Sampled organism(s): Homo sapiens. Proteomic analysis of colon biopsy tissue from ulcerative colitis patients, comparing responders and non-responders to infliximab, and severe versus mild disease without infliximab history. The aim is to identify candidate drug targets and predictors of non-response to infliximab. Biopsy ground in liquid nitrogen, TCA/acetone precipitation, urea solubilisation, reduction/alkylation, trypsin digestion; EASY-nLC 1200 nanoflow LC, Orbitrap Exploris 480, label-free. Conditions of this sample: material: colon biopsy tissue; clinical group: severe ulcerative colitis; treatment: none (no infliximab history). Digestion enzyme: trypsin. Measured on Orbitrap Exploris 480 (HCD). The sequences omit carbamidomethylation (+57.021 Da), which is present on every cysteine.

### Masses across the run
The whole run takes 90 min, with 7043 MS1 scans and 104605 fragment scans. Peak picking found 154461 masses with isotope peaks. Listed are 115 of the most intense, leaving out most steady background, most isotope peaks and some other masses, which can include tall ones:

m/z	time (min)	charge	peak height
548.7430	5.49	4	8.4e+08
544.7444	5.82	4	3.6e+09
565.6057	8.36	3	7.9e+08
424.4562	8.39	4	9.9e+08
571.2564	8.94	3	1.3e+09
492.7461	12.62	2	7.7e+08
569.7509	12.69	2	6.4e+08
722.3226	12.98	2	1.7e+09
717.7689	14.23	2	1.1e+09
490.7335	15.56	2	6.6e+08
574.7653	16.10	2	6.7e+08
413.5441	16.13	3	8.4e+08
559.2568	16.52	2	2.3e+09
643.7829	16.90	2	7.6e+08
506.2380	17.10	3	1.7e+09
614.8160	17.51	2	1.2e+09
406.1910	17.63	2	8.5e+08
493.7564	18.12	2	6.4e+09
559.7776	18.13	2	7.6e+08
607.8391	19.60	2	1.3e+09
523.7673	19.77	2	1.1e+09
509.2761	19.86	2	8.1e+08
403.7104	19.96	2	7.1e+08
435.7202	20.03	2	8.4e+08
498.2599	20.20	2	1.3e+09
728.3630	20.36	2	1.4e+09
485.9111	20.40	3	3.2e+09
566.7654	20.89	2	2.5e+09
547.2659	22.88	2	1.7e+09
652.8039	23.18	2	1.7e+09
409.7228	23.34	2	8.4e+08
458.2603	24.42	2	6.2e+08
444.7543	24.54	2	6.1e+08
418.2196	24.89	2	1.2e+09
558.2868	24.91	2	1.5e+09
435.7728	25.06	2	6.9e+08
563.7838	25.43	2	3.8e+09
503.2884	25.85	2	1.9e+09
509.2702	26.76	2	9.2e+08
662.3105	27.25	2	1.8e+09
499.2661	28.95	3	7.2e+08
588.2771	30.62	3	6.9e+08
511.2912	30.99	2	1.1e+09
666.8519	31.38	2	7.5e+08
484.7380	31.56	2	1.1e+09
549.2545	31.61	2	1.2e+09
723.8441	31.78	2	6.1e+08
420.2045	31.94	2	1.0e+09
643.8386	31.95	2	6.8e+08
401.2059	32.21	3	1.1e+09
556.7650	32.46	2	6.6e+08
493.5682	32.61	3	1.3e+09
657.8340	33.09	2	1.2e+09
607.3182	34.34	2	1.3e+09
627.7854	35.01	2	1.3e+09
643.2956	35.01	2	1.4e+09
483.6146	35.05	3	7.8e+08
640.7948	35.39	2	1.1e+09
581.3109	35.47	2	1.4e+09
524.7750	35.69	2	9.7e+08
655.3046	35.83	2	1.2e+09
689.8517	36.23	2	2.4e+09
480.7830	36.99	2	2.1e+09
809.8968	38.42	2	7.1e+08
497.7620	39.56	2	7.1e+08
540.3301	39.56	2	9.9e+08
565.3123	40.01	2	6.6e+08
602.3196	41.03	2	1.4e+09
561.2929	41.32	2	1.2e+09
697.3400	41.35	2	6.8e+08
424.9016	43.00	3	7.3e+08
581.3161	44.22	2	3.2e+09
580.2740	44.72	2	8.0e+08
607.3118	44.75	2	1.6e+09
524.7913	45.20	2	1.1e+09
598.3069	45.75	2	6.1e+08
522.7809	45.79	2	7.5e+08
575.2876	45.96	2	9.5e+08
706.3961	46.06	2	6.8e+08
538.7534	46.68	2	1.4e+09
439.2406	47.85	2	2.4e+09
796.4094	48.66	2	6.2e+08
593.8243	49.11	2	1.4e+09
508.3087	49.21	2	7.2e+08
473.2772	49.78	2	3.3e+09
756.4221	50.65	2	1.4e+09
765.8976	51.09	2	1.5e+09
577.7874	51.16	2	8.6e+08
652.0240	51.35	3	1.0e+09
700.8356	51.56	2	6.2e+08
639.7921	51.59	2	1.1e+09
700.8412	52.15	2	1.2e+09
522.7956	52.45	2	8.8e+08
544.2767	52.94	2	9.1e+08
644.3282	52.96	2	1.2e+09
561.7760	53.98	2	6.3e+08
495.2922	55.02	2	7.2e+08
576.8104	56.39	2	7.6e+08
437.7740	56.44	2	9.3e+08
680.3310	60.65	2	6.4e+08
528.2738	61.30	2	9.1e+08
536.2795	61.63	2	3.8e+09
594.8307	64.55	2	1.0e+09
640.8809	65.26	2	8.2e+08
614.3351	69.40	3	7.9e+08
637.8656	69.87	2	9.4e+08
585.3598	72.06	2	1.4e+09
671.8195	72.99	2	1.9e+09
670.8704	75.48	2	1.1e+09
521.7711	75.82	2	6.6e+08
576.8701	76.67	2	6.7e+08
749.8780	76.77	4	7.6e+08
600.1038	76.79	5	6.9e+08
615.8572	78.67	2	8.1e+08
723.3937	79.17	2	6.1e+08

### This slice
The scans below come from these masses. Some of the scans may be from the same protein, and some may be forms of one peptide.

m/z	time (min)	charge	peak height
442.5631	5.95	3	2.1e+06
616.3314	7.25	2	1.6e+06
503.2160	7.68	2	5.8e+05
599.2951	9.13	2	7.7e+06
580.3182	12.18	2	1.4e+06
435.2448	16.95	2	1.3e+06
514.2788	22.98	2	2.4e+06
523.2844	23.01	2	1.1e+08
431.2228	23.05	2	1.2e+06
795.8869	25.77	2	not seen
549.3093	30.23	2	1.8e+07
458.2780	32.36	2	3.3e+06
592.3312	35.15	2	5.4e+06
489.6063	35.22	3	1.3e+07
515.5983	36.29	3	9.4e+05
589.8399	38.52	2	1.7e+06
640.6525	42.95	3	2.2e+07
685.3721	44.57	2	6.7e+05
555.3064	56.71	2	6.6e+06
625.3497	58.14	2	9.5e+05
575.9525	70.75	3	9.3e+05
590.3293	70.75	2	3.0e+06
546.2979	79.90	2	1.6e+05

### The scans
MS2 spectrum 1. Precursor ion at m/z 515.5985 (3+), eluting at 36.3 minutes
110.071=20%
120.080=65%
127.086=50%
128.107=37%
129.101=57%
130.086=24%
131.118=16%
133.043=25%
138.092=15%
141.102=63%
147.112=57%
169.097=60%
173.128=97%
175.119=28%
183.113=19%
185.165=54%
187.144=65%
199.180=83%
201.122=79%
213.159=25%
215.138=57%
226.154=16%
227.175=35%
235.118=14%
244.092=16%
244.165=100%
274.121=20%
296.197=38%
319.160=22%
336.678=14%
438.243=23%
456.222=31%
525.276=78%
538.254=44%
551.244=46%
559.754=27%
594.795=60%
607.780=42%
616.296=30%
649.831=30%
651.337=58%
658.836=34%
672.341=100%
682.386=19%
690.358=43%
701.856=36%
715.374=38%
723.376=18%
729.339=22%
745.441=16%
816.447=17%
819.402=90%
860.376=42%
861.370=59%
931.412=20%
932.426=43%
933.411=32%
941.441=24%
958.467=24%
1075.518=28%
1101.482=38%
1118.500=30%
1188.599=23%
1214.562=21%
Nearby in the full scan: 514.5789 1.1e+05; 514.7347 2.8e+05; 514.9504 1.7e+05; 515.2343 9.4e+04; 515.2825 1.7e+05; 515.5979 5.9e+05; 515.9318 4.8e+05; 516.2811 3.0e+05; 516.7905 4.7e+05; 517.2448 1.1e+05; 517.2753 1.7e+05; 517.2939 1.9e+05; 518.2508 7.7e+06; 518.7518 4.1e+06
Interpretation: VTILCDK(carb)FSGHPK (prob. 90%)
From: Polyadenylate-binding protein 2 (PABPN1, Q86U42) (or a close relative)
Marked peaks:
  147.112 y1+
  244.165 y2+
  438.243 y4+
  525.276 y5+
  672.341 y6+
  336.678 y6++
  958.467 y8+
  1118.500 y9+
  559.754 y9++
  616.296 y10++
  201.122 b2+
  129.101 y1-H2O+
  130.086 y1-NH3+
  226.154 y2-H2O+
  941.441 y8-NH3+
  1101.482 y9-NH3+
  551.244 y9-NH3++
  1214.562 y10-NH3+
  607.780 y10-NH3++
  183.113 b2-H2O+
  296.197 b3-H2O+
  173.128 a2+
  110.071 imm(H)
  120.080 imm(F)
  133.043 imm(C(cam))

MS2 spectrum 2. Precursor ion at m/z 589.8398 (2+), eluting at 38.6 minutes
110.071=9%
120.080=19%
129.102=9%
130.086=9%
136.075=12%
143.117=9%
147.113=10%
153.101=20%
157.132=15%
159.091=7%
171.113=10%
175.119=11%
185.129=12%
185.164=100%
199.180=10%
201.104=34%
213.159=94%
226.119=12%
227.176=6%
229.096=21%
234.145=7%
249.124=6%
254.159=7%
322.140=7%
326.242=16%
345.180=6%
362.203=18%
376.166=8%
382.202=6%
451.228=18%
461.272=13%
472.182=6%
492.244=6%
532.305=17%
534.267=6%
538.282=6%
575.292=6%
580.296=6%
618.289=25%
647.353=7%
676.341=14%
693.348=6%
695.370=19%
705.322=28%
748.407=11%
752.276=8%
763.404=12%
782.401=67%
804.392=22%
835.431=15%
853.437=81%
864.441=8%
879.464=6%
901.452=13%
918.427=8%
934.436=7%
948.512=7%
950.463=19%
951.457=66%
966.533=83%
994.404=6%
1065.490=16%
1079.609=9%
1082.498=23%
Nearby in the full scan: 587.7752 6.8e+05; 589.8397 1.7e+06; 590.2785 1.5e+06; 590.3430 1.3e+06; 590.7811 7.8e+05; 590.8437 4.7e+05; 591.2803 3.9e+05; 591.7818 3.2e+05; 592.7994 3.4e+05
Interpretation: VLLASYAVQSK (prob. 99%)
From: Moesin (MSN, P26038)
Marked peaks:
  147.113 y1+
  234.145 y2+
  362.203 y3+
  461.272 y4+
  532.305 y5+
  695.370 y6+
  782.401 y7+
  853.437 y8+
  966.533 y9+
  1079.609 y10+
  213.159 b2+
  326.242 b3+
  129.102 y1-H2O+
  130.086 y1-NH3+
  345.180 y3-NH3+
  835.431 y8-H2O+
  948.512 y9-H2O+
  185.164 a2+
  143.117 internal AV-CO
  157.132 internal LA-CO
  171.113 internal AV
  185.129 internal LA
  199.180 internal LL-CO
  227.176 internal LL
  322.140 internal ASY
  136.075 imm(Y)

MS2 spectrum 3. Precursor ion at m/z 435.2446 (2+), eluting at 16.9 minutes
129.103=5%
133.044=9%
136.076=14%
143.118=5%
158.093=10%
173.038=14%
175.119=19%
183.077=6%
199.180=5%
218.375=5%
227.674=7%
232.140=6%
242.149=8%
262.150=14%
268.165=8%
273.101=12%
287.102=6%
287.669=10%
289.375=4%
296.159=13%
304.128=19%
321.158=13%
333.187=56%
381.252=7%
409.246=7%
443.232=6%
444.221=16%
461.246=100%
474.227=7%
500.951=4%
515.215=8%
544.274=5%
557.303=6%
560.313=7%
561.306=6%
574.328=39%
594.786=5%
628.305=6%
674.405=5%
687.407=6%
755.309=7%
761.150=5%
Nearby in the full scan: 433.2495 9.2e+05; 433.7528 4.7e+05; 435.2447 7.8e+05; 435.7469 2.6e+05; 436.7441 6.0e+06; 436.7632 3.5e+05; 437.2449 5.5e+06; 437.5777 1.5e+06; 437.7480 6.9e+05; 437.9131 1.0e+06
Interpretation: (pyro)-EALLQASR (prob. 75%)
From: Moesin (MSN, P26038), if the peptide is right
Marked peaks:
  175.119 y1+
  262.150 y2+
  333.187 y3+
  461.246 y4+
  574.328 y5+
  287.669 y5++
  687.407 y6+
  183.077 b2+
  296.159 b3+
  409.246 b4+
  158.093 y1-NH3+
  443.232 y4-H2O+
  444.221 y4-NH3+
  557.303 y5-NH3+
  268.165 a3+
  242.149 internal LQ

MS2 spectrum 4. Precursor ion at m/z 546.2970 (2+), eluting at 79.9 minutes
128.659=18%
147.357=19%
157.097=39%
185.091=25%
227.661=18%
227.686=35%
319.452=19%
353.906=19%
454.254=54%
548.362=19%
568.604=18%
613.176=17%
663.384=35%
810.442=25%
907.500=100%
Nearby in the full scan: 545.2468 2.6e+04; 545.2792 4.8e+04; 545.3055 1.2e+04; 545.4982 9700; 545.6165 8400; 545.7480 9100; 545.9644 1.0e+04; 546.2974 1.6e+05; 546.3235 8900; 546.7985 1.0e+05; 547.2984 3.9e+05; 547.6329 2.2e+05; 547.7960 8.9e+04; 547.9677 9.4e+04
Interpretation: PSPFDLFIR (prob. 99%)
From: Immunoglobulin epsilon heavy chain (P0DOX4) (or a close relative)
Marked peaks:
  548.362 y4+
  663.384 y5+
  810.442 y6+
  907.500 y7+
  454.254 y7++
  185.091 b2+
  157.097 a2+

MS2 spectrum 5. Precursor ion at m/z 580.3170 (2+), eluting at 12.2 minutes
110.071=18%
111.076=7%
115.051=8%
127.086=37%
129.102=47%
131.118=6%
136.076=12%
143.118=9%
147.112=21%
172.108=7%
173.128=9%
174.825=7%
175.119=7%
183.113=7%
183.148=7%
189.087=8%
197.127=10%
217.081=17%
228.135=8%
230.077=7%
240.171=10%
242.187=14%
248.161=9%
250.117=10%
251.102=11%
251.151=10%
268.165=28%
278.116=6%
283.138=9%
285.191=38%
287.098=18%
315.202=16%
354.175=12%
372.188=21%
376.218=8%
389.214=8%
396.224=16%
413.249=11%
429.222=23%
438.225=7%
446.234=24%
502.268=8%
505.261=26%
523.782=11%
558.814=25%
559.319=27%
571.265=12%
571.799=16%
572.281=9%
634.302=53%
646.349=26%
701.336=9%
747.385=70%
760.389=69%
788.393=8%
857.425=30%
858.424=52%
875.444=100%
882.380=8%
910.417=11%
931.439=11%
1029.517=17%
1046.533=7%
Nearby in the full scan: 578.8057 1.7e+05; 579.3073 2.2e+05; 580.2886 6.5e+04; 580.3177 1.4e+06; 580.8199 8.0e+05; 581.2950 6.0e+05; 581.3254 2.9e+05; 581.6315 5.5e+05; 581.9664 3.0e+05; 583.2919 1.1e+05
Interpretation: LK(carb)QIEEQTK (prob. 90%)
From: Moesin (MSN, P26038)
Marked peaks:
  147.112 y1+
  248.161 y2+
  376.218 y3+
  505.261 y4+
  634.302 y5+
  747.385 y6+
  875.444 y7+
  438.225 y7++
  285.191 b2+
  413.249 b3+
  129.102 y1-H2O+
  858.424 y7-NH3+
  429.222 y7-H2O++
  1029.517 y8-NH3+
  268.165 b2-NH3+
  396.224 b3-NH3+
  571.799 p-NH3++

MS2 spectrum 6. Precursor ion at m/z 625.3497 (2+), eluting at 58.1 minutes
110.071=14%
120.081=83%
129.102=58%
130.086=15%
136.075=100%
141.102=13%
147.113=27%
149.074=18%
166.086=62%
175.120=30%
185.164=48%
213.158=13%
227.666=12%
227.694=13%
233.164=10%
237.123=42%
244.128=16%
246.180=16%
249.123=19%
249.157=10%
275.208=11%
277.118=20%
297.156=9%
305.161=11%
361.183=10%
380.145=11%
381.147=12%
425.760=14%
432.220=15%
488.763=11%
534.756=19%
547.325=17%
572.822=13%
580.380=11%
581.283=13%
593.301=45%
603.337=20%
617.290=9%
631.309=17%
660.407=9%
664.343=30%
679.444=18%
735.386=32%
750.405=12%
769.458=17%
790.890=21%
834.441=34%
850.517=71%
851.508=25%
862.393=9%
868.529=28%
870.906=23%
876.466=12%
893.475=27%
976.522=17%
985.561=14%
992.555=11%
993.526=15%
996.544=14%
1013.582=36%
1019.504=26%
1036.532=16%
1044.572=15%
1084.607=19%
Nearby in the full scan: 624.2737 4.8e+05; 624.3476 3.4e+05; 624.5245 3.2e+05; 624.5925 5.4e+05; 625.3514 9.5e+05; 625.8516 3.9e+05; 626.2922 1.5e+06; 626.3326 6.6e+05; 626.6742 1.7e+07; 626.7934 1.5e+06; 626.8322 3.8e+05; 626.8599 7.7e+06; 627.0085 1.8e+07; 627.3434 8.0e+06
Interpretation: KPVIAAVNGYAF (prob. 80%)
From: Enoyl-CoA hydratase, mitochondrial (ECHS1, P30084), if the peptide is right
Marked peaks:
  166.086 y1+
  237.123 y2+
  580.380 b6+
  679.444 b7+
  850.517 b9+
  425.760 b9++
  1013.582 b10+
  1084.607 b11+
  996.544 b10-NH3+
  120.081 imm(F)
  136.075 imm(Y)

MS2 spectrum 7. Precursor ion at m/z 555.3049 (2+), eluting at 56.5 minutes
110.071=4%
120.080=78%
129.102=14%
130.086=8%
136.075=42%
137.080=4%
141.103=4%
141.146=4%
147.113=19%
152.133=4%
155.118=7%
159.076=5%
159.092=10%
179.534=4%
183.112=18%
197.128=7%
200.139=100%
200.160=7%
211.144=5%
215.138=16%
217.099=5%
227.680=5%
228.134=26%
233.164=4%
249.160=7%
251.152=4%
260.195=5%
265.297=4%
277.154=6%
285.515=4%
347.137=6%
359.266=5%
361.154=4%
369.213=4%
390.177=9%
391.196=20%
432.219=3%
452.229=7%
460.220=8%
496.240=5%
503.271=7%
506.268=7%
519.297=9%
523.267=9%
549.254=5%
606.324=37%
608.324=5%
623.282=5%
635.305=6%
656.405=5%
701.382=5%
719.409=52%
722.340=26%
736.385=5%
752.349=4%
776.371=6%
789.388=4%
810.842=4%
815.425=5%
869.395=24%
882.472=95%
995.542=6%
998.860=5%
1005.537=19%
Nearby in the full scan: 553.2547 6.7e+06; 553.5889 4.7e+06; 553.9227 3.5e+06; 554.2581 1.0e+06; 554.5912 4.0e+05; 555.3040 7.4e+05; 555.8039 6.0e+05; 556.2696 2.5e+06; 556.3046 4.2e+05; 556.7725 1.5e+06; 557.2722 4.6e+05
Interpretation: NLYLSCVLK (prob. 99%)
From: Interleukin-1 beta (IL1B, P01584)
Marked peaks:
  147.113 y1+
  260.195 y2+
  359.266 y3+
  519.297 y4+
  606.324 y5+
  719.409 y6+
  882.472 y7+
  995.542 y8+
  228.134 b2+
  391.196 b3+
  129.102 y1-H2O+
  130.086 y1-NH3+
  200.139 a2+
  249.160 internal LY-CO
  277.154 internal LY
  347.137 internal SCV
  361.154 internal LSC
  460.220 internal LSCV
  136.075 imm(Y)
  137.080 imm(Y) iso1

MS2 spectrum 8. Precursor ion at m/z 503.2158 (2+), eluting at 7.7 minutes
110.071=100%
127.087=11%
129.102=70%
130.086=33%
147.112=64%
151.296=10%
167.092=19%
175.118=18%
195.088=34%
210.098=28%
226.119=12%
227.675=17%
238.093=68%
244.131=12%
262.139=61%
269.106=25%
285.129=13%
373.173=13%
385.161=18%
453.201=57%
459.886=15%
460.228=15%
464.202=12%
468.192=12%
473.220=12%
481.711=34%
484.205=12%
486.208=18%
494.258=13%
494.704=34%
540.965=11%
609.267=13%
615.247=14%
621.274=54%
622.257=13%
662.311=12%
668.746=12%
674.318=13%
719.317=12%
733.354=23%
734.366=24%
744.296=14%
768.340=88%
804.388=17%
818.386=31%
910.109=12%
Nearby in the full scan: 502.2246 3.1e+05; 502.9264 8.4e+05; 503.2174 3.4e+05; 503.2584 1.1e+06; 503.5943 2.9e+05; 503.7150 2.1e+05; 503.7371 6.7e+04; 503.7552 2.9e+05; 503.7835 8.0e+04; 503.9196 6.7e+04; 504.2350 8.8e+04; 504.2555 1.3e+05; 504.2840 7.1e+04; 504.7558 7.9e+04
Interpretation: (carb)-GHFTEEDK (prob. 90%)
From: Hemoglobin subunit gamma-2 (HBG2, P69892) (or a close relative)
Marked peaks:
  147.112 y1+
  262.139 y2+
  621.274 y5+
  768.340 y6+
  453.201 y7++
  238.093 b2+
  385.161 b3+
  486.208 b4+
  615.247 b5+
  744.296 b6+
  129.102 y1-H2O+
  130.086 y1-NH3+
  244.131 y2-H2O+
  373.173 y3-H2O+
  210.098 a2+
  494.704 p-NH3++
  110.071 imm(H)

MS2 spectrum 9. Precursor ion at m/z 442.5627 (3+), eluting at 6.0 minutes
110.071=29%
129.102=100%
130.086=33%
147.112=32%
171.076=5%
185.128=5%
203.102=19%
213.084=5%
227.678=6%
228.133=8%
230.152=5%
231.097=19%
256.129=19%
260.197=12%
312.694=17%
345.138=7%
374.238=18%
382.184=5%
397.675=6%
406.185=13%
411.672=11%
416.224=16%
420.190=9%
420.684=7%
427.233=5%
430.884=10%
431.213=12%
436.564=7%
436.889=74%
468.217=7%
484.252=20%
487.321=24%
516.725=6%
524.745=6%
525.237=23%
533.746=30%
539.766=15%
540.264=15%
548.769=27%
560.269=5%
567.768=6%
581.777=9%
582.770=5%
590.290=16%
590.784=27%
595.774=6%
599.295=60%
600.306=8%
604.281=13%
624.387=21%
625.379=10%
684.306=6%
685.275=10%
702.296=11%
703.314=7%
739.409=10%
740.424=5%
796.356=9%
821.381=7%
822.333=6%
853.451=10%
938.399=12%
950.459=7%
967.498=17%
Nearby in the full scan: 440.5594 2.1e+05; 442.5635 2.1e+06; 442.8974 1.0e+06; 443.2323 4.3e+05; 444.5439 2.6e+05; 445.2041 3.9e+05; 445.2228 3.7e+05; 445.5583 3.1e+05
Interpretation: KTENNDHINLK (prob. 99%)
From: Small ubiquitin-related modifier 2 (SUMO2, P61956)
Marked peaks:
  147.112 y1+
  260.197 y2+
  374.238 y3+
  487.321 y4+
  624.387 y5+
  312.694 y5++
  739.409 y6+
  853.451 y7+
  427.233 y7++
  967.498 y8+
  484.252 y8++
  548.769 y9++
  599.295 y10++
  230.152 b2+
  702.296 b6+
  420.190 b7++
  533.746 b9++
  590.290 b10++
  129.102 y1-H2O+
  130.086 y1-NH3+
  950.459 y8-NH3+
  539.766 y9-H2O++
  540.264 y9-NH3++
  590.784 y10-NH3++
  684.306 b6-H2O+
  685.275 b6-NH3+
  822.333 b7-NH3+
  411.672 b7-NH3++
  468.217 b8-NH3++
  524.745 b9-H2O++
  525.237 b9-NH3++
  581.777 b10-NH3++
  436.564 p-H2O+++
  436.889 p-NH3+++
  203.102 internal TE-CO
  228.133 internal IN
  231.097 internal TE
  345.138 internal TEN
  110.071 imm(H)

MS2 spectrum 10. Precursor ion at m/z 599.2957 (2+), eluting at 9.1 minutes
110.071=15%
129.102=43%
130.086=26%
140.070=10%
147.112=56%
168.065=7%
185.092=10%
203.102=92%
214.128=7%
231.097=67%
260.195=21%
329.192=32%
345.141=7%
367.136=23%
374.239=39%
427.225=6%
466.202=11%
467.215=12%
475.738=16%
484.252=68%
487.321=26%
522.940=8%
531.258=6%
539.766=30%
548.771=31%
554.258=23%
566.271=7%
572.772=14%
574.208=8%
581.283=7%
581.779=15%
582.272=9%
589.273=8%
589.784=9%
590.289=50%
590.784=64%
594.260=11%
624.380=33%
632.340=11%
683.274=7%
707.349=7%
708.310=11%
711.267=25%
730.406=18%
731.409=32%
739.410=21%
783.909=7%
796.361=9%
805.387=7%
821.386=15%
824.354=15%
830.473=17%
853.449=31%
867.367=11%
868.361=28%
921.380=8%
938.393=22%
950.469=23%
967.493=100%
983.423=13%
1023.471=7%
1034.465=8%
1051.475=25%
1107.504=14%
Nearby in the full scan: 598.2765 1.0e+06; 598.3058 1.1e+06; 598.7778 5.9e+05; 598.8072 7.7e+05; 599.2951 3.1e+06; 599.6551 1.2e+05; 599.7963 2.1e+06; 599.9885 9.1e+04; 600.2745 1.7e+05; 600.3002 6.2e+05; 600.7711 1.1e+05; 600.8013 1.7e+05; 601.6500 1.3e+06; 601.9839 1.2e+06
Against scan 9, this peptide measures about 128.09 Da lighter. The peaks in common include that scan's y4+, y5+, y6+, y7+, y7++, y8+, y8++ and y9++. Moved by the same mass: that scan's b6+ to 574.208 (b5+ here).
Interpretation: TENNDHINLK (prob. 99%)
From: Small ubiquitin-related modifier 2 (SUMO2, P61956)
Marked peaks:
  147.112 y1+
  260.195 y2+
  374.239 y3+
  487.321 y4+
  624.380 y5+
  739.410 y6+
  853.449 y7+
  427.225 y7++
  967.493 y8+
  484.252 y8++
  548.771 y9++
  231.097 b2+
  345.141 b3+
  574.208 b5+
  711.267 b6+
  824.354 b7+
  938.393 b8+
  1051.475 b9+
  129.102 y1-H2O+
  130.086 y1-NH3+
  950.469 y8-NH3+
  475.738 y8-NH3++
  539.766 y9-H2O++
  203.102 a2+
  683.274 a6+
  796.361 a7+
  590.289 p-H2O++
  590.784 p-NH3++
  110.071 imm(H)
Probably co-isolated: DNHVVAAGGVEK, 2+, precursor 598.31. Ions: b3+ 367.136, b4+ 466.202, b7+ 707.349, y8+ 730.406, b9+ 821.386

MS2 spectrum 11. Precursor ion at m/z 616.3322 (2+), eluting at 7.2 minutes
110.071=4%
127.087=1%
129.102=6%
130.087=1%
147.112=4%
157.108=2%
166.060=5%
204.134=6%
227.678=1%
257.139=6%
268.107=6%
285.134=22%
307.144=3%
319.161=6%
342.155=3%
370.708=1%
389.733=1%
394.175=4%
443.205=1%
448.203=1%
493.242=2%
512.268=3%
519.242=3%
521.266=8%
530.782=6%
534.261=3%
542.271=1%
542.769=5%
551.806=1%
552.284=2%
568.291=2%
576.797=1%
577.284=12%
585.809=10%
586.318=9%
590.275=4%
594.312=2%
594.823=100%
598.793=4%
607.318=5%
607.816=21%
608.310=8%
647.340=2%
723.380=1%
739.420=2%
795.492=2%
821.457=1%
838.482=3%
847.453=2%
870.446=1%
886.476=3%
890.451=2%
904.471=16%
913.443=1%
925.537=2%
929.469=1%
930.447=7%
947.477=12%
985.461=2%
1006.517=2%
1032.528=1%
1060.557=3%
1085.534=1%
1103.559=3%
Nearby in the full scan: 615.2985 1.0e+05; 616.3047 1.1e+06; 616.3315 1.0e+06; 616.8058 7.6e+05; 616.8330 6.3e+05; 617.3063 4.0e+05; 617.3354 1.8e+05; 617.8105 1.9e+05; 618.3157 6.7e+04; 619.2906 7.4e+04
Interpretation: K(carb)PGASVRVSCK (prob. 50%)
From: Immunoglobulin epsilon heavy chain (P0DOX4), if the peptide is right
Marked peaks:
  147.112 y1+
  307.144 y2+
  394.175 y3+
  493.242 y4+
  1060.557 y10+
  530.782 y10++
  739.420 b7+
  838.482 b8+
  129.102 y1-H2O+
  130.087 y1-NH3+
  821.457 b8-NH3+
  607.816 p-NH3++

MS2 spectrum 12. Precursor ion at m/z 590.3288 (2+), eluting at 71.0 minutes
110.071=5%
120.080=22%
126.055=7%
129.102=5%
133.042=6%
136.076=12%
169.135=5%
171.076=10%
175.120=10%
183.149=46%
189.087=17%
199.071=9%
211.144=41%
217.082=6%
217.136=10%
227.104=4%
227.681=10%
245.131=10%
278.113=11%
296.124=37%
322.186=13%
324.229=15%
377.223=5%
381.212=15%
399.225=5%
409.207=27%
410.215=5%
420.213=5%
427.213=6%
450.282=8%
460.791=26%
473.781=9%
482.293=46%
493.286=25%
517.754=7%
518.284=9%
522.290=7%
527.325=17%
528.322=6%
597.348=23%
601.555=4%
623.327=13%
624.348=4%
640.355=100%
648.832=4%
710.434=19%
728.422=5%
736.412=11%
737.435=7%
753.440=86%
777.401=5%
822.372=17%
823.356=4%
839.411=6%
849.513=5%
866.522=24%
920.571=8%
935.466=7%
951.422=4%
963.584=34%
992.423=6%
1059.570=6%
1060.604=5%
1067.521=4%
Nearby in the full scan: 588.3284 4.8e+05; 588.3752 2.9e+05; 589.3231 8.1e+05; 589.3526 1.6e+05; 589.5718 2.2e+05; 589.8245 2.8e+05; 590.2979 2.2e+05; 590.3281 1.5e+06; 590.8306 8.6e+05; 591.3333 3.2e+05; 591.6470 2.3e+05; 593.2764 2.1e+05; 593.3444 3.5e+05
Interpretation: ESPLLFK(carb)FR (prob. 90%)
From: Moesin (MSN, P26038)
Marked peaks:
  175.120 y1+
  322.186 y2+
  493.286 y3+
  640.355 y4+
  753.440 y5+
  377.223 y5++
  866.522 y6+
  963.584 y7+
  482.293 y7++
  217.082 b2+
  427.213 b4+
  623.327 y4-NH3+
  736.412 y5-NH3+
  473.781 y7-NH3++
  199.071 b2-H2O+
  296.124 b3-H2O+
  409.207 b4-H2O+
  522.290 b5-H2O+
  189.087 a2+
  399.225 a4+
  183.149 internal PL-CO
  211.144 internal PL
  324.229 internal PLL
  120.080 imm(F)

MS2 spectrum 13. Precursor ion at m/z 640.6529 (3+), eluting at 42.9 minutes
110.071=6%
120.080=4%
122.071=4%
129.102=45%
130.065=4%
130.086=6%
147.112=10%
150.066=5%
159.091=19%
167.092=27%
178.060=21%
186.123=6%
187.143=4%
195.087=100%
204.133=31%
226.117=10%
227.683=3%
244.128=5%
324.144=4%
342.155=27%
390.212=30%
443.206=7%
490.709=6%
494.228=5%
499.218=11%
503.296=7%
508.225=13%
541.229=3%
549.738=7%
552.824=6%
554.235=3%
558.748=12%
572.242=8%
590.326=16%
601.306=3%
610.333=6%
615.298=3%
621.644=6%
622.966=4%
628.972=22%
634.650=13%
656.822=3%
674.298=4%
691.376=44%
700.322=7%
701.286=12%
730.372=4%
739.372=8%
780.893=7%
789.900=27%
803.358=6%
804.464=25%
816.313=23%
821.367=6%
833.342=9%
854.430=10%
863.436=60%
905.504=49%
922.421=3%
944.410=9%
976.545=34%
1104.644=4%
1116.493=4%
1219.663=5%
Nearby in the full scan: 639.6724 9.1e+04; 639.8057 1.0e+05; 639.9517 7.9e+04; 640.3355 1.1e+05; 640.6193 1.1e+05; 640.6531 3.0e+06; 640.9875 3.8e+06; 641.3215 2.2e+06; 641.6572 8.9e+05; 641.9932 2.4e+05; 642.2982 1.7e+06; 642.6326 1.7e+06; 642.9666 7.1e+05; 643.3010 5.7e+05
Interpretation: GHFTEEDKATITSLWGK (prob. 99%)
From: Hemoglobin subunit gamma-2 (HBG2, P69892) (or a close relative)
Marked peaks:
  147.112 y1+
  204.133 y2+
  390.212 y3+
  503.296 y4+
  590.326 y5+
  691.376 y6+
  804.464 y7+
  905.504 y8+
  976.545 y9+
  1104.644 y10+
  552.824 y10++
  1219.663 y11+
  610.333 y11++
  739.372 y13++
  789.900 y14++
  863.436 y15++
  621.644 y16+++
  195.087 b2+
  342.155 b3+
  443.206 b4+
  572.242 b5+
  701.286 b6+
  816.313 b7+
  944.410 b8+
  508.225 b9++
  1116.493 b10+
  558.748 b10++
  615.298 b11++
  129.102 y1-H2O+
  130.086 y1-NH3+
  186.123 y2-H2O+
  730.372 y13-H2O++
  780.893 y14-H2O++
  854.430 y15-H2O++
  324.144 b3-H2O+
  554.235 b5-H2O+
  499.218 b9-H2O++
  549.738 b10-H2O++
  700.322 b13-H2O++
  167.092 a2+
  634.650 p-H2O+++
  244.128 internal DK
  110.071 imm(H)
  120.080 imm(F)
  159.091 imm(W)

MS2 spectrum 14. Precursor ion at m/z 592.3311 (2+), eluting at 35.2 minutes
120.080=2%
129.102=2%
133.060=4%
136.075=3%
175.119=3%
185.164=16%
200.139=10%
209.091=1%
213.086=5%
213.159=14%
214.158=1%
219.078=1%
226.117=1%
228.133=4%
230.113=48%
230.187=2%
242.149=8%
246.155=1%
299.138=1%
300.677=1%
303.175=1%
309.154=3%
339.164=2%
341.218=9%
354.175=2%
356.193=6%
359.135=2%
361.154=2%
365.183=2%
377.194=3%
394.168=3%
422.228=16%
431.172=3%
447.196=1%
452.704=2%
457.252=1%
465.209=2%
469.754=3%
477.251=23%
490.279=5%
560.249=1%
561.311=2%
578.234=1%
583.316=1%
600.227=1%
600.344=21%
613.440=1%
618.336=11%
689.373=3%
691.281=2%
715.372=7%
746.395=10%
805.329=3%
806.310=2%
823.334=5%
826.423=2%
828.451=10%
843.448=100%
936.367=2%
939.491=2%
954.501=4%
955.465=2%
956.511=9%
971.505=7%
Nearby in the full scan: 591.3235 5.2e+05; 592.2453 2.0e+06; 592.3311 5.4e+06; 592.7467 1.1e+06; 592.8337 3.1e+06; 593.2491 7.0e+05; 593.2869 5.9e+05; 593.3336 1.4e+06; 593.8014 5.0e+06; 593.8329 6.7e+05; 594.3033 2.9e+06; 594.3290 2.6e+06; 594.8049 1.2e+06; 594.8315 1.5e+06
Interpretation: VLQPGAGAIMAR (prob. 99%)
From: 3-ketoacyl-CoA thiolase, peroxisomal (ACAA1, P09110)
Marked peaks:
  175.119 y1+
  246.155 y2+
  377.194 y3+
  490.279 y4+
  561.311 y5+
  618.336 y6+
  689.373 y7+
  746.395 y8+
  843.448 y9+
  422.228 y9++
  971.505 y10+
  213.159 b2+
  341.218 b3+
  826.423 y9-NH3+
  185.164 a2+
  226.117 internal QP
  242.149 internal LQ
  354.175 internal QPGA

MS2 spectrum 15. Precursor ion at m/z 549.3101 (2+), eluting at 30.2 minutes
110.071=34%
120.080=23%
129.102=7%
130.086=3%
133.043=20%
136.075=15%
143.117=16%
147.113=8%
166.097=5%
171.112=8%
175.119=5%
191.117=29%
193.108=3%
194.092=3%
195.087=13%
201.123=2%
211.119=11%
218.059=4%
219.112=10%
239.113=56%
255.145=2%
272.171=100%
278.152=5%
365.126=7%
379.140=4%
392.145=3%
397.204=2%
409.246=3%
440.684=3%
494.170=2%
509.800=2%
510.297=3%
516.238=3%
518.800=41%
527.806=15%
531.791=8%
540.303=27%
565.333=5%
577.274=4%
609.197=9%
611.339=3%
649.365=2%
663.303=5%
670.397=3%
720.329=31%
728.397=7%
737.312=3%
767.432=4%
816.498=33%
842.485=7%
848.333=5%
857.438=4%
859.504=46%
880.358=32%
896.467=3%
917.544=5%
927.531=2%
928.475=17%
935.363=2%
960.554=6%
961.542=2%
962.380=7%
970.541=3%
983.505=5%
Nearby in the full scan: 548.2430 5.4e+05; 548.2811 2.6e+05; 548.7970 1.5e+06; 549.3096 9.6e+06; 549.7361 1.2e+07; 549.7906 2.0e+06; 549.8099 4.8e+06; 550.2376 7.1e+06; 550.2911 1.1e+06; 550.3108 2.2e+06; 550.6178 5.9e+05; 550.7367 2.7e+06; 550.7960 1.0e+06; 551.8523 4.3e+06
Interpretation: HTPLSK(carb)LMK (prob. 90%)
From: Small ubiquitin-related modifier 2 (SUMO2, P61956) (or a close relative)
Marked peaks:
  147.113 y1+
  278.152 y2+
  649.365 y5+
  859.504 y7+
  960.554 y8+
  239.113 b2+
  129.102 y1-H2O+
  130.086 y1-NH3+
  842.485 y7-NH3+
  211.119 a2+
  540.303 p-H2O++
  110.071 imm(H)

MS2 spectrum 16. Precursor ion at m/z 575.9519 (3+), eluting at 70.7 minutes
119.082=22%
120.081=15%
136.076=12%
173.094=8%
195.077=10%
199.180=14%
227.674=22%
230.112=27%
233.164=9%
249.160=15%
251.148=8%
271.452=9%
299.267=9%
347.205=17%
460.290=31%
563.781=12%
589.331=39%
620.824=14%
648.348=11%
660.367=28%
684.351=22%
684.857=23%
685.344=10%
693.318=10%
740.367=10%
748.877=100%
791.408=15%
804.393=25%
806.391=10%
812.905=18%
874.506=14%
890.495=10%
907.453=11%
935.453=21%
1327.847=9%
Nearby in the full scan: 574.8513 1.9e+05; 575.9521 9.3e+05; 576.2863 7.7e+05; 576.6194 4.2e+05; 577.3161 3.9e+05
Interpretation: unassigned

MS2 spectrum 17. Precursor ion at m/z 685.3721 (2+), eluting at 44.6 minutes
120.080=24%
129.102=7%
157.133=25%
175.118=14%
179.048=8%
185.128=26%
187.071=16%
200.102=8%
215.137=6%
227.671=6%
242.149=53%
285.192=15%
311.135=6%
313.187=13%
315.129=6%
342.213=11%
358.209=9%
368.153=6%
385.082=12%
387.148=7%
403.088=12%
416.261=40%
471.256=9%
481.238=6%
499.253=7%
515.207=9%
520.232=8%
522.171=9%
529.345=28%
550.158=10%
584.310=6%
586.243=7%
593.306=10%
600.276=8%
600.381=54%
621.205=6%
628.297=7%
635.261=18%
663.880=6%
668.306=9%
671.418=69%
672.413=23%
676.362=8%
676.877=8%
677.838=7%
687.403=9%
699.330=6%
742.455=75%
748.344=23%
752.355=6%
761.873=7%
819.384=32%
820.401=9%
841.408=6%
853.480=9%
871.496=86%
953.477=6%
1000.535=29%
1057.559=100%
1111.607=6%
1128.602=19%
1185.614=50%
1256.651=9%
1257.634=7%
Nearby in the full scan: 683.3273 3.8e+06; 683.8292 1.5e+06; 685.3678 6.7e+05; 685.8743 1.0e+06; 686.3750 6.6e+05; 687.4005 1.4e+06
Interpretation: LAGAGEEAAAIGALR (prob. 99%)
From: Leukocyte receptor cluster member 9 (LENG9, Q96B70)
Marked peaks:
  175.118 y1+
  416.261 y4+
  529.345 y5+
  600.381 y6+
  671.418 y7+
  742.455 y8+
  871.496 y9+
  1000.535 y10+
  1057.559 y11+
  1128.602 y12+
  1185.614 y13+
  593.306 y13++
  1256.651 y14+
  185.128 b2+
  242.149 b3+
  313.187 b4+
  499.253 b6+
  628.297 b7+
  699.330 b8+
  841.408 b10+
  342.213 y3-NH3+
  853.480 y9-H2O+
  584.310 y13-H2O++
  481.238 b6-H2O+
  752.355 b9-H2O+
  157.133 a2+
  285.192 a4+
  471.256 a6+
  676.362 p-H2O++
  187.071 internal GE
  200.102 internal AGA
  315.129 internal GAGE
  387.148 internal AGEE

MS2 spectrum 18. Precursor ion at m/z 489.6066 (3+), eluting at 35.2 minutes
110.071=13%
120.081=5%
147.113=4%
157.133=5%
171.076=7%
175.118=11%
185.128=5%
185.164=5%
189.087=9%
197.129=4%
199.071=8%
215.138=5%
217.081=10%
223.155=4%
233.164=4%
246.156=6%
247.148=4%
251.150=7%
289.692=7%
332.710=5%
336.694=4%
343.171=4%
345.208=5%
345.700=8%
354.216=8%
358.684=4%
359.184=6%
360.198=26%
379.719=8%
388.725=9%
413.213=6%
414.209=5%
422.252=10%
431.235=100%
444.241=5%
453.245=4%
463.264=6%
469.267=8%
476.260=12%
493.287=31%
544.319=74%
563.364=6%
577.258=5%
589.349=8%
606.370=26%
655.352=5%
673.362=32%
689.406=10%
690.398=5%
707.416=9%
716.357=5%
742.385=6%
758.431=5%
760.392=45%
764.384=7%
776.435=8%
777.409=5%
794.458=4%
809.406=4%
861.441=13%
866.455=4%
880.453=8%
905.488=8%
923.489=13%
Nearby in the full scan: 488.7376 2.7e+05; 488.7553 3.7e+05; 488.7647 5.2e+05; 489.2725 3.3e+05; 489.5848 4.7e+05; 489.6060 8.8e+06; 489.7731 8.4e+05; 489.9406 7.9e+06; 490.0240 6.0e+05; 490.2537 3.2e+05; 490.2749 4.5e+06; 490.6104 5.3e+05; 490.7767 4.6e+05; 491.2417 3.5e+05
Interpretation: HLK(carb)ALTSELANAR (prob. 90%)
From: Moesin (MSN, P26038)
Marked peaks:
  175.118 y1+
  246.156 y2+
  360.198 y3+
  431.235 y4+
  544.319 y5+
  673.362 y6+
  760.392 y7+
  861.441 y8+
  251.150 b2+
  422.252 b3+
  493.287 b4+
  247.148 b4++
  606.370 b5+
  707.416 b6+
  354.216 b6++
  923.489 b8+
  343.171 y3-NH3+
  414.209 y4-NH3+
  655.352 y6-H2O+
  742.385 y7-H2O+
  476.260 b4-NH3+
  589.349 b5-NH3+
  689.406 b6-H2O+
  690.398 b6-NH3+
  345.208 b6-H2O++
  345.700 b6-NH3++
  776.435 b7-H2O+
  388.725 b7-H2O++
  905.488 b8-H2O+
  453.245 b8-H2O++
  223.155 a2+
  157.133 internal AL-CO
  171.076 internal TS-H2O
  185.128 internal AL
  189.087 internal TS
  197.129 internal LT-H2O
  199.071 internal SE-H2O
  215.138 internal LT
  217.081 internal SE
  110.071 imm(H)

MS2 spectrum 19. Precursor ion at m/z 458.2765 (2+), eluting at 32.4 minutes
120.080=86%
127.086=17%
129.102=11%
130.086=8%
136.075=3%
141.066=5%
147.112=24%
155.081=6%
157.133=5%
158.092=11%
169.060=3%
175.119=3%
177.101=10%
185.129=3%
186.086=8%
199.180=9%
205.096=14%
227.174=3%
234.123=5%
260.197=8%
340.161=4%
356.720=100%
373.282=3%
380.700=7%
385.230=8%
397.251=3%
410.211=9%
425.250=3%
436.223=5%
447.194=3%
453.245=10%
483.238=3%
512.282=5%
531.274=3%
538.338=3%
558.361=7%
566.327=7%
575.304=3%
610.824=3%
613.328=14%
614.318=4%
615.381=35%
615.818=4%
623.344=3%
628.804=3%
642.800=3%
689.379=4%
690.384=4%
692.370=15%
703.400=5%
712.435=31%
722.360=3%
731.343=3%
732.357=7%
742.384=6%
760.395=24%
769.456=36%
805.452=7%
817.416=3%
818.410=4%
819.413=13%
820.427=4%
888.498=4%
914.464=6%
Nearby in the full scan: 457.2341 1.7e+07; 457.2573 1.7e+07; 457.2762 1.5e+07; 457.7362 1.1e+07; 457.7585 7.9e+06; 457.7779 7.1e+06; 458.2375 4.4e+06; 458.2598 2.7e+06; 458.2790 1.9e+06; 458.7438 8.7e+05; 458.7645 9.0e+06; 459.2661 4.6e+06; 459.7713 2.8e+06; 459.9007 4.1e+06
Interpretation: not identified

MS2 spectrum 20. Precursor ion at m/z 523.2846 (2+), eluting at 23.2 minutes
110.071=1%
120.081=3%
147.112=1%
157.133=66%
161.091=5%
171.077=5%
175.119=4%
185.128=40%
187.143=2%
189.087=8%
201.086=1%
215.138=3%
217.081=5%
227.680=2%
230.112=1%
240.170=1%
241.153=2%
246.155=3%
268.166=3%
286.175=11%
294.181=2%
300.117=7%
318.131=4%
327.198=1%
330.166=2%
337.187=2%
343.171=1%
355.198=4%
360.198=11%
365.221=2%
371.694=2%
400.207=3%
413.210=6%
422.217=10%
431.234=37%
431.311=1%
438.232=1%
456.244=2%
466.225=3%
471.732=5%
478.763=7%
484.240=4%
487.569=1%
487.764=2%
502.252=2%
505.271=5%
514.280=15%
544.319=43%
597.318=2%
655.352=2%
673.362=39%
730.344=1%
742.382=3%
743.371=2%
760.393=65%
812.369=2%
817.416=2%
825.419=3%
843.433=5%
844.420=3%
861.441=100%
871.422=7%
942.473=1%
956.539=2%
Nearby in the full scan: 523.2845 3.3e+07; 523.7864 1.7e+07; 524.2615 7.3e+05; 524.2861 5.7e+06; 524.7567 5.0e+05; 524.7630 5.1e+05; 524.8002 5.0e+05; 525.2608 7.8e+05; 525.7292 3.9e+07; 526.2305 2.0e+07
Against scan 18, this peptide measures about 421.24 Da lighter. Shared peaks include scan 18's y1+, y2+, y3+, y4+, y5+, y6+, y7+ and y8+. Shifted by that mass: that scan's b5+ to 185.128 (b2+ here), b6+ to 286.175 (b3+ here), b8+ to 502.252 (b5+ here).
Interpretation: ALTSELANAR (prob. 99%)
From: Moesin (MSN, P26038)
Marked peaks:
  175.119 y1+
  246.155 y2+
  360.198 y3+
  431.234 y4+
  544.319 y5+
  673.362 y6+
  337.187 y6++
  760.393 y7+
  861.441 y8+
  487.764 y9++
  185.128 b2+
  286.175 b3+
  502.252 b5+
  343.171 y3-NH3+
  655.352 y6-H2O+
  742.382 y7-H2O+
  743.371 y7-NH3+
  371.694 y7-H2O++
  843.433 y8-H2O+
  844.420 y8-NH3+
  422.217 y8-H2O++
  478.763 y9-H2O++
  268.166 b3-H2O+
  355.198 b4-H2O+
  484.240 b5-H2O+
  597.318 b6-H2O+
  157.133 a2+
  514.280 p-H2O++
  161.091 internal TS-CO
  171.077 internal TS-H2O
  187.143 internal LT-CO
  189.087 internal TS
  215.138 internal LT
  217.081 internal SE
  300.117 internal TSE-H2O
  318.131 internal TSE
  330.166 internal SEL

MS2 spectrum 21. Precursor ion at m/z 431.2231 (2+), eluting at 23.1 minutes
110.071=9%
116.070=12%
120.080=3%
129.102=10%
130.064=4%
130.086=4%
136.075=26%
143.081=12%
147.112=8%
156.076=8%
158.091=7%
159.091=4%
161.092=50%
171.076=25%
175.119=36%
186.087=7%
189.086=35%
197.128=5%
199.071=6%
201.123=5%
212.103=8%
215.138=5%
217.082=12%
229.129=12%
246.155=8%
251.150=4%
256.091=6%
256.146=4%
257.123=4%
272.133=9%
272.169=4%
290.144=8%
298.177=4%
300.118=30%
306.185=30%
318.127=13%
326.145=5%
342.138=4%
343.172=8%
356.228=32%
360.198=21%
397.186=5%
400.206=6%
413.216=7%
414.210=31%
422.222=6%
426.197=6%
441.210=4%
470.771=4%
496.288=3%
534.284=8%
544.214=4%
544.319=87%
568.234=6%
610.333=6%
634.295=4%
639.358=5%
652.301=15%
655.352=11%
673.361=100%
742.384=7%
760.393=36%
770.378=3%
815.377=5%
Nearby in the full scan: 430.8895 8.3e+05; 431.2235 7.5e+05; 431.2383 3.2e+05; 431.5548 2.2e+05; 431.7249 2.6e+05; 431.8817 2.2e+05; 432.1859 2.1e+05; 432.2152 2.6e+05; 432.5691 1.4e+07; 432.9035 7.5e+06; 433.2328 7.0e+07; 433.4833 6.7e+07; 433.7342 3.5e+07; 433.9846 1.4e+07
Relative to scan 20, this peptide measures about 184.12 Da lighter. The peaks in common include that scan's y1+, y2+, y3+, y5+, y6+ and y7+. Shifted by that mass: that scan's b5+ to 318.127 (b3+ here).
Interpretation: TSELANAR (prob. 99%)
From: Moesin (MSN, P26038)
Marked peaks:
  175.119 y1+
  246.155 y2+
  360.198 y3+
  544.319 y5+
  673.361 y6+
  760.393 y7+
  189.086 b2+
  318.127 b3+
  158.091 y1-NH3+
  229.129 y2-NH3+
  343.172 y3-NH3+
  414.210 y4-NH3+
  655.352 y6-H2O+
  742.384 y7-H2O+
  171.076 b2-H2O+
  300.118 b3-H2O+
  161.092 a2+
  422.222 p-H2O++
  186.087 internal AN
  199.071 internal SE-H2O
  217.082 internal SE
  257.123 internal ANA

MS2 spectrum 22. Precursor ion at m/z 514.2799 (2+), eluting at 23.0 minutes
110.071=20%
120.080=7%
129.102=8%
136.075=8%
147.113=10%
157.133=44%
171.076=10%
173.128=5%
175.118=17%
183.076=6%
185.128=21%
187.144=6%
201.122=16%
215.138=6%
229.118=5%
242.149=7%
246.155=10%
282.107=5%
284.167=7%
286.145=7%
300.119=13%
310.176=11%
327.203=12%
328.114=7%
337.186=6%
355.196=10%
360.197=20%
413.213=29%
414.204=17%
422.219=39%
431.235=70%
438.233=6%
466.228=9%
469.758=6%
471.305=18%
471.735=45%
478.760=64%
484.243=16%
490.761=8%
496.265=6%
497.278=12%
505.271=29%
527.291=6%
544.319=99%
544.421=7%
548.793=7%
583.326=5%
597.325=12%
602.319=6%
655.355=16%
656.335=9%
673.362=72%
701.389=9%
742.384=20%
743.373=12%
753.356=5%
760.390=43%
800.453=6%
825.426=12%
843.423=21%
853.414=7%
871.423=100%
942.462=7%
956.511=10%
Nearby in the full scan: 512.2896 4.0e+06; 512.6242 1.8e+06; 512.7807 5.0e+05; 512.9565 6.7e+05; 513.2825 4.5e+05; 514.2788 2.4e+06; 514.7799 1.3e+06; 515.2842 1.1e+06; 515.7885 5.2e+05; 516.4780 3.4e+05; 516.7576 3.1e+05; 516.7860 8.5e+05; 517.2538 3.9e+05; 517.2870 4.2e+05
Against scan 20, this peptide measures about 18.01 Da lighter. Shared peaks include that scan's y1+, y2+, y3+, y4+, y5+, y6+, y6++ and y7+. Moved by the same mass, divided by the ion's charge: that scan's b5+ to 484.243, y8+ to 843.423, y9++ to 478.760.
Interpretation: ALT(-h2o)SELANAR (prob. 85%); or ALTS(-h2o)ELANAR (prob. 5%)
Same sequence; the site is what is uncertain.
From: Moesin (MSN, P26038)
Marked peaks, taking the likeliest candidate:
  175.118 y1+
  246.155 y2+
  360.197 y3+
  431.235 y4+
  544.319 y5+
  673.362 y6+
  337.186 y6++
  760.390 y7+
  843.423 y8+
  422.219 y8++
  956.511 y9+
  478.760 y9++
  185.128 b2+
  355.196 b4+
  484.243 b5+
  597.325 b6+
  414.204 y4-NH3+
  527.291 y5-NH3+
  655.355 y6-H2O+
  656.335 y6-NH3+
  742.384 y7-H2O+
  743.373 y7-NH3+
  825.426 y8-H2O+
  413.213 y8-H2O++
  469.758 y9-H2O++
  466.228 b5-H2O+
  157.133 a2+
  327.203 a4+
  505.271 p-H2O++
  171.076 internal T(-h2o)S
  282.107 internal T(-h2o)SE-H2O
  300.119 internal T(-h2o)SE

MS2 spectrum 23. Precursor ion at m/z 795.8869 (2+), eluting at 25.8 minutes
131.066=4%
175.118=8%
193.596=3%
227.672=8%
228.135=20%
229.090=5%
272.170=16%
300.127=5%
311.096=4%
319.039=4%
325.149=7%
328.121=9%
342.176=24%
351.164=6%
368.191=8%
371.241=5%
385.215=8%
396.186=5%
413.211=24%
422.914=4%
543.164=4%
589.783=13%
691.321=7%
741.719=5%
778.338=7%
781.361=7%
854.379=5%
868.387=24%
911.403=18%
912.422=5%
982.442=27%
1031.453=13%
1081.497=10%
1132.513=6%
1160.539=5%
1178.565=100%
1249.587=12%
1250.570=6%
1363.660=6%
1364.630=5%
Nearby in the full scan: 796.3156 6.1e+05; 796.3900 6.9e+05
Interpretation: LNNAPVAGYEGDVGSK (prob. 99%)
From: CMP-N-acetylneuraminate-beta-galactosamide-alpha-2,3-sialyltransferase 4 (ST3GAL4, Q11206)
Marked peaks:
  691.321 y7+
  854.379 y8+
  911.403 y9+
  982.442 y10+
  1081.497 y11+
  1178.565 y12+
  589.783 y12++
  1249.587 y13+
  1363.660 y14+
  228.135 b2+
  342.176 b3+
  413.211 b4+
  1160.539 y12-H2O+
  325.149 b3-NH3+
  396.186 b4-NH3+
  385.215 a4+
  229.090 internal NN
  300.127 internal NNA

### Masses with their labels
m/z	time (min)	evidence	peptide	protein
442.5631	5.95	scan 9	KTENNDHINLK	SUMO2
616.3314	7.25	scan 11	K(carb)PGASVRVSCK (uncertain)	Immunoglobulin epsilon heavy chain (P0DOX4), if the peptide is right
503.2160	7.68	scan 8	(carb)-GHFTEEDK	HBG2 (or a close relative)
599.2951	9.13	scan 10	TENNDHINLK	SUMO2
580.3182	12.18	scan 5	LK(carb)QIEEQTK	MSN
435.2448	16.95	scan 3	(pyro)-EALLQASR (uncertain)	MSN, if the peptide is right
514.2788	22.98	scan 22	ALT(-h2o)SELANAR (site uncertain)	MSN
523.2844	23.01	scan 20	ALTSELANAR	MSN
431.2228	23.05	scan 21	TSELANAR	MSN
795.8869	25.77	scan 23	LNNAPVAGYEGDVGSK	ST3GAL4
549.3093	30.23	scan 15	HTPLSK(carb)LMK	SUMO2 (or a close relative)
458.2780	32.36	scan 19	unassigned	-
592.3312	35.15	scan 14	VLQPGAGAIMAR	ACAA1
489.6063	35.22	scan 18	HLK(carb)ALTSELANAR	MSN
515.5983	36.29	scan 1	VTILCDK(carb)FSGHPK	PABPN1 (or a close relative)
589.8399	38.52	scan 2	VLLASYAVQSK	MSN
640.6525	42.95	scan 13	GHFTEEDKATITSLWGK	HBG2 (or a close relative)
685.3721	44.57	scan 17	LAGAGEEAAAIGALR	LENG9
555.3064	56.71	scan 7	NLYLSCVLK	IL1B
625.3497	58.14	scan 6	KPVIAAVNGYAF (uncertain)	ECHS1, if the peptide is right
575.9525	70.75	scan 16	unassigned	-
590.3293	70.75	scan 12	ESPLLFK(carb)FR	MSN
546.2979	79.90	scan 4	PSPFDLFIR	Immunoglobulin epsilon heavy chain (P0DOX4) (or a close relative)

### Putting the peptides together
- Scans 2, 5, 12, 18, 20, 21 and 22: 6 peptides of Moesin (MSN, P26038). These scans cover residues 73-81, 123-133, 351-359 and 521-533 of its 577 residues. Scan 3 may belong here too.
- Scans 8 and 13: 2 peptides of Hemoglobin subunit gamma-2 (HBG2, P69892). These scans cover residues 2-18 of its 147 residues. Each could also come from a close relative.
- Scans 9, 10 and 15: 3 peptides of Small ubiquitin-related modifier 2 (SUMO2, P61956). These scans cover residues 11-21 and 37-45 of its 95 residues. 1 of the peptides could also come from a close relative.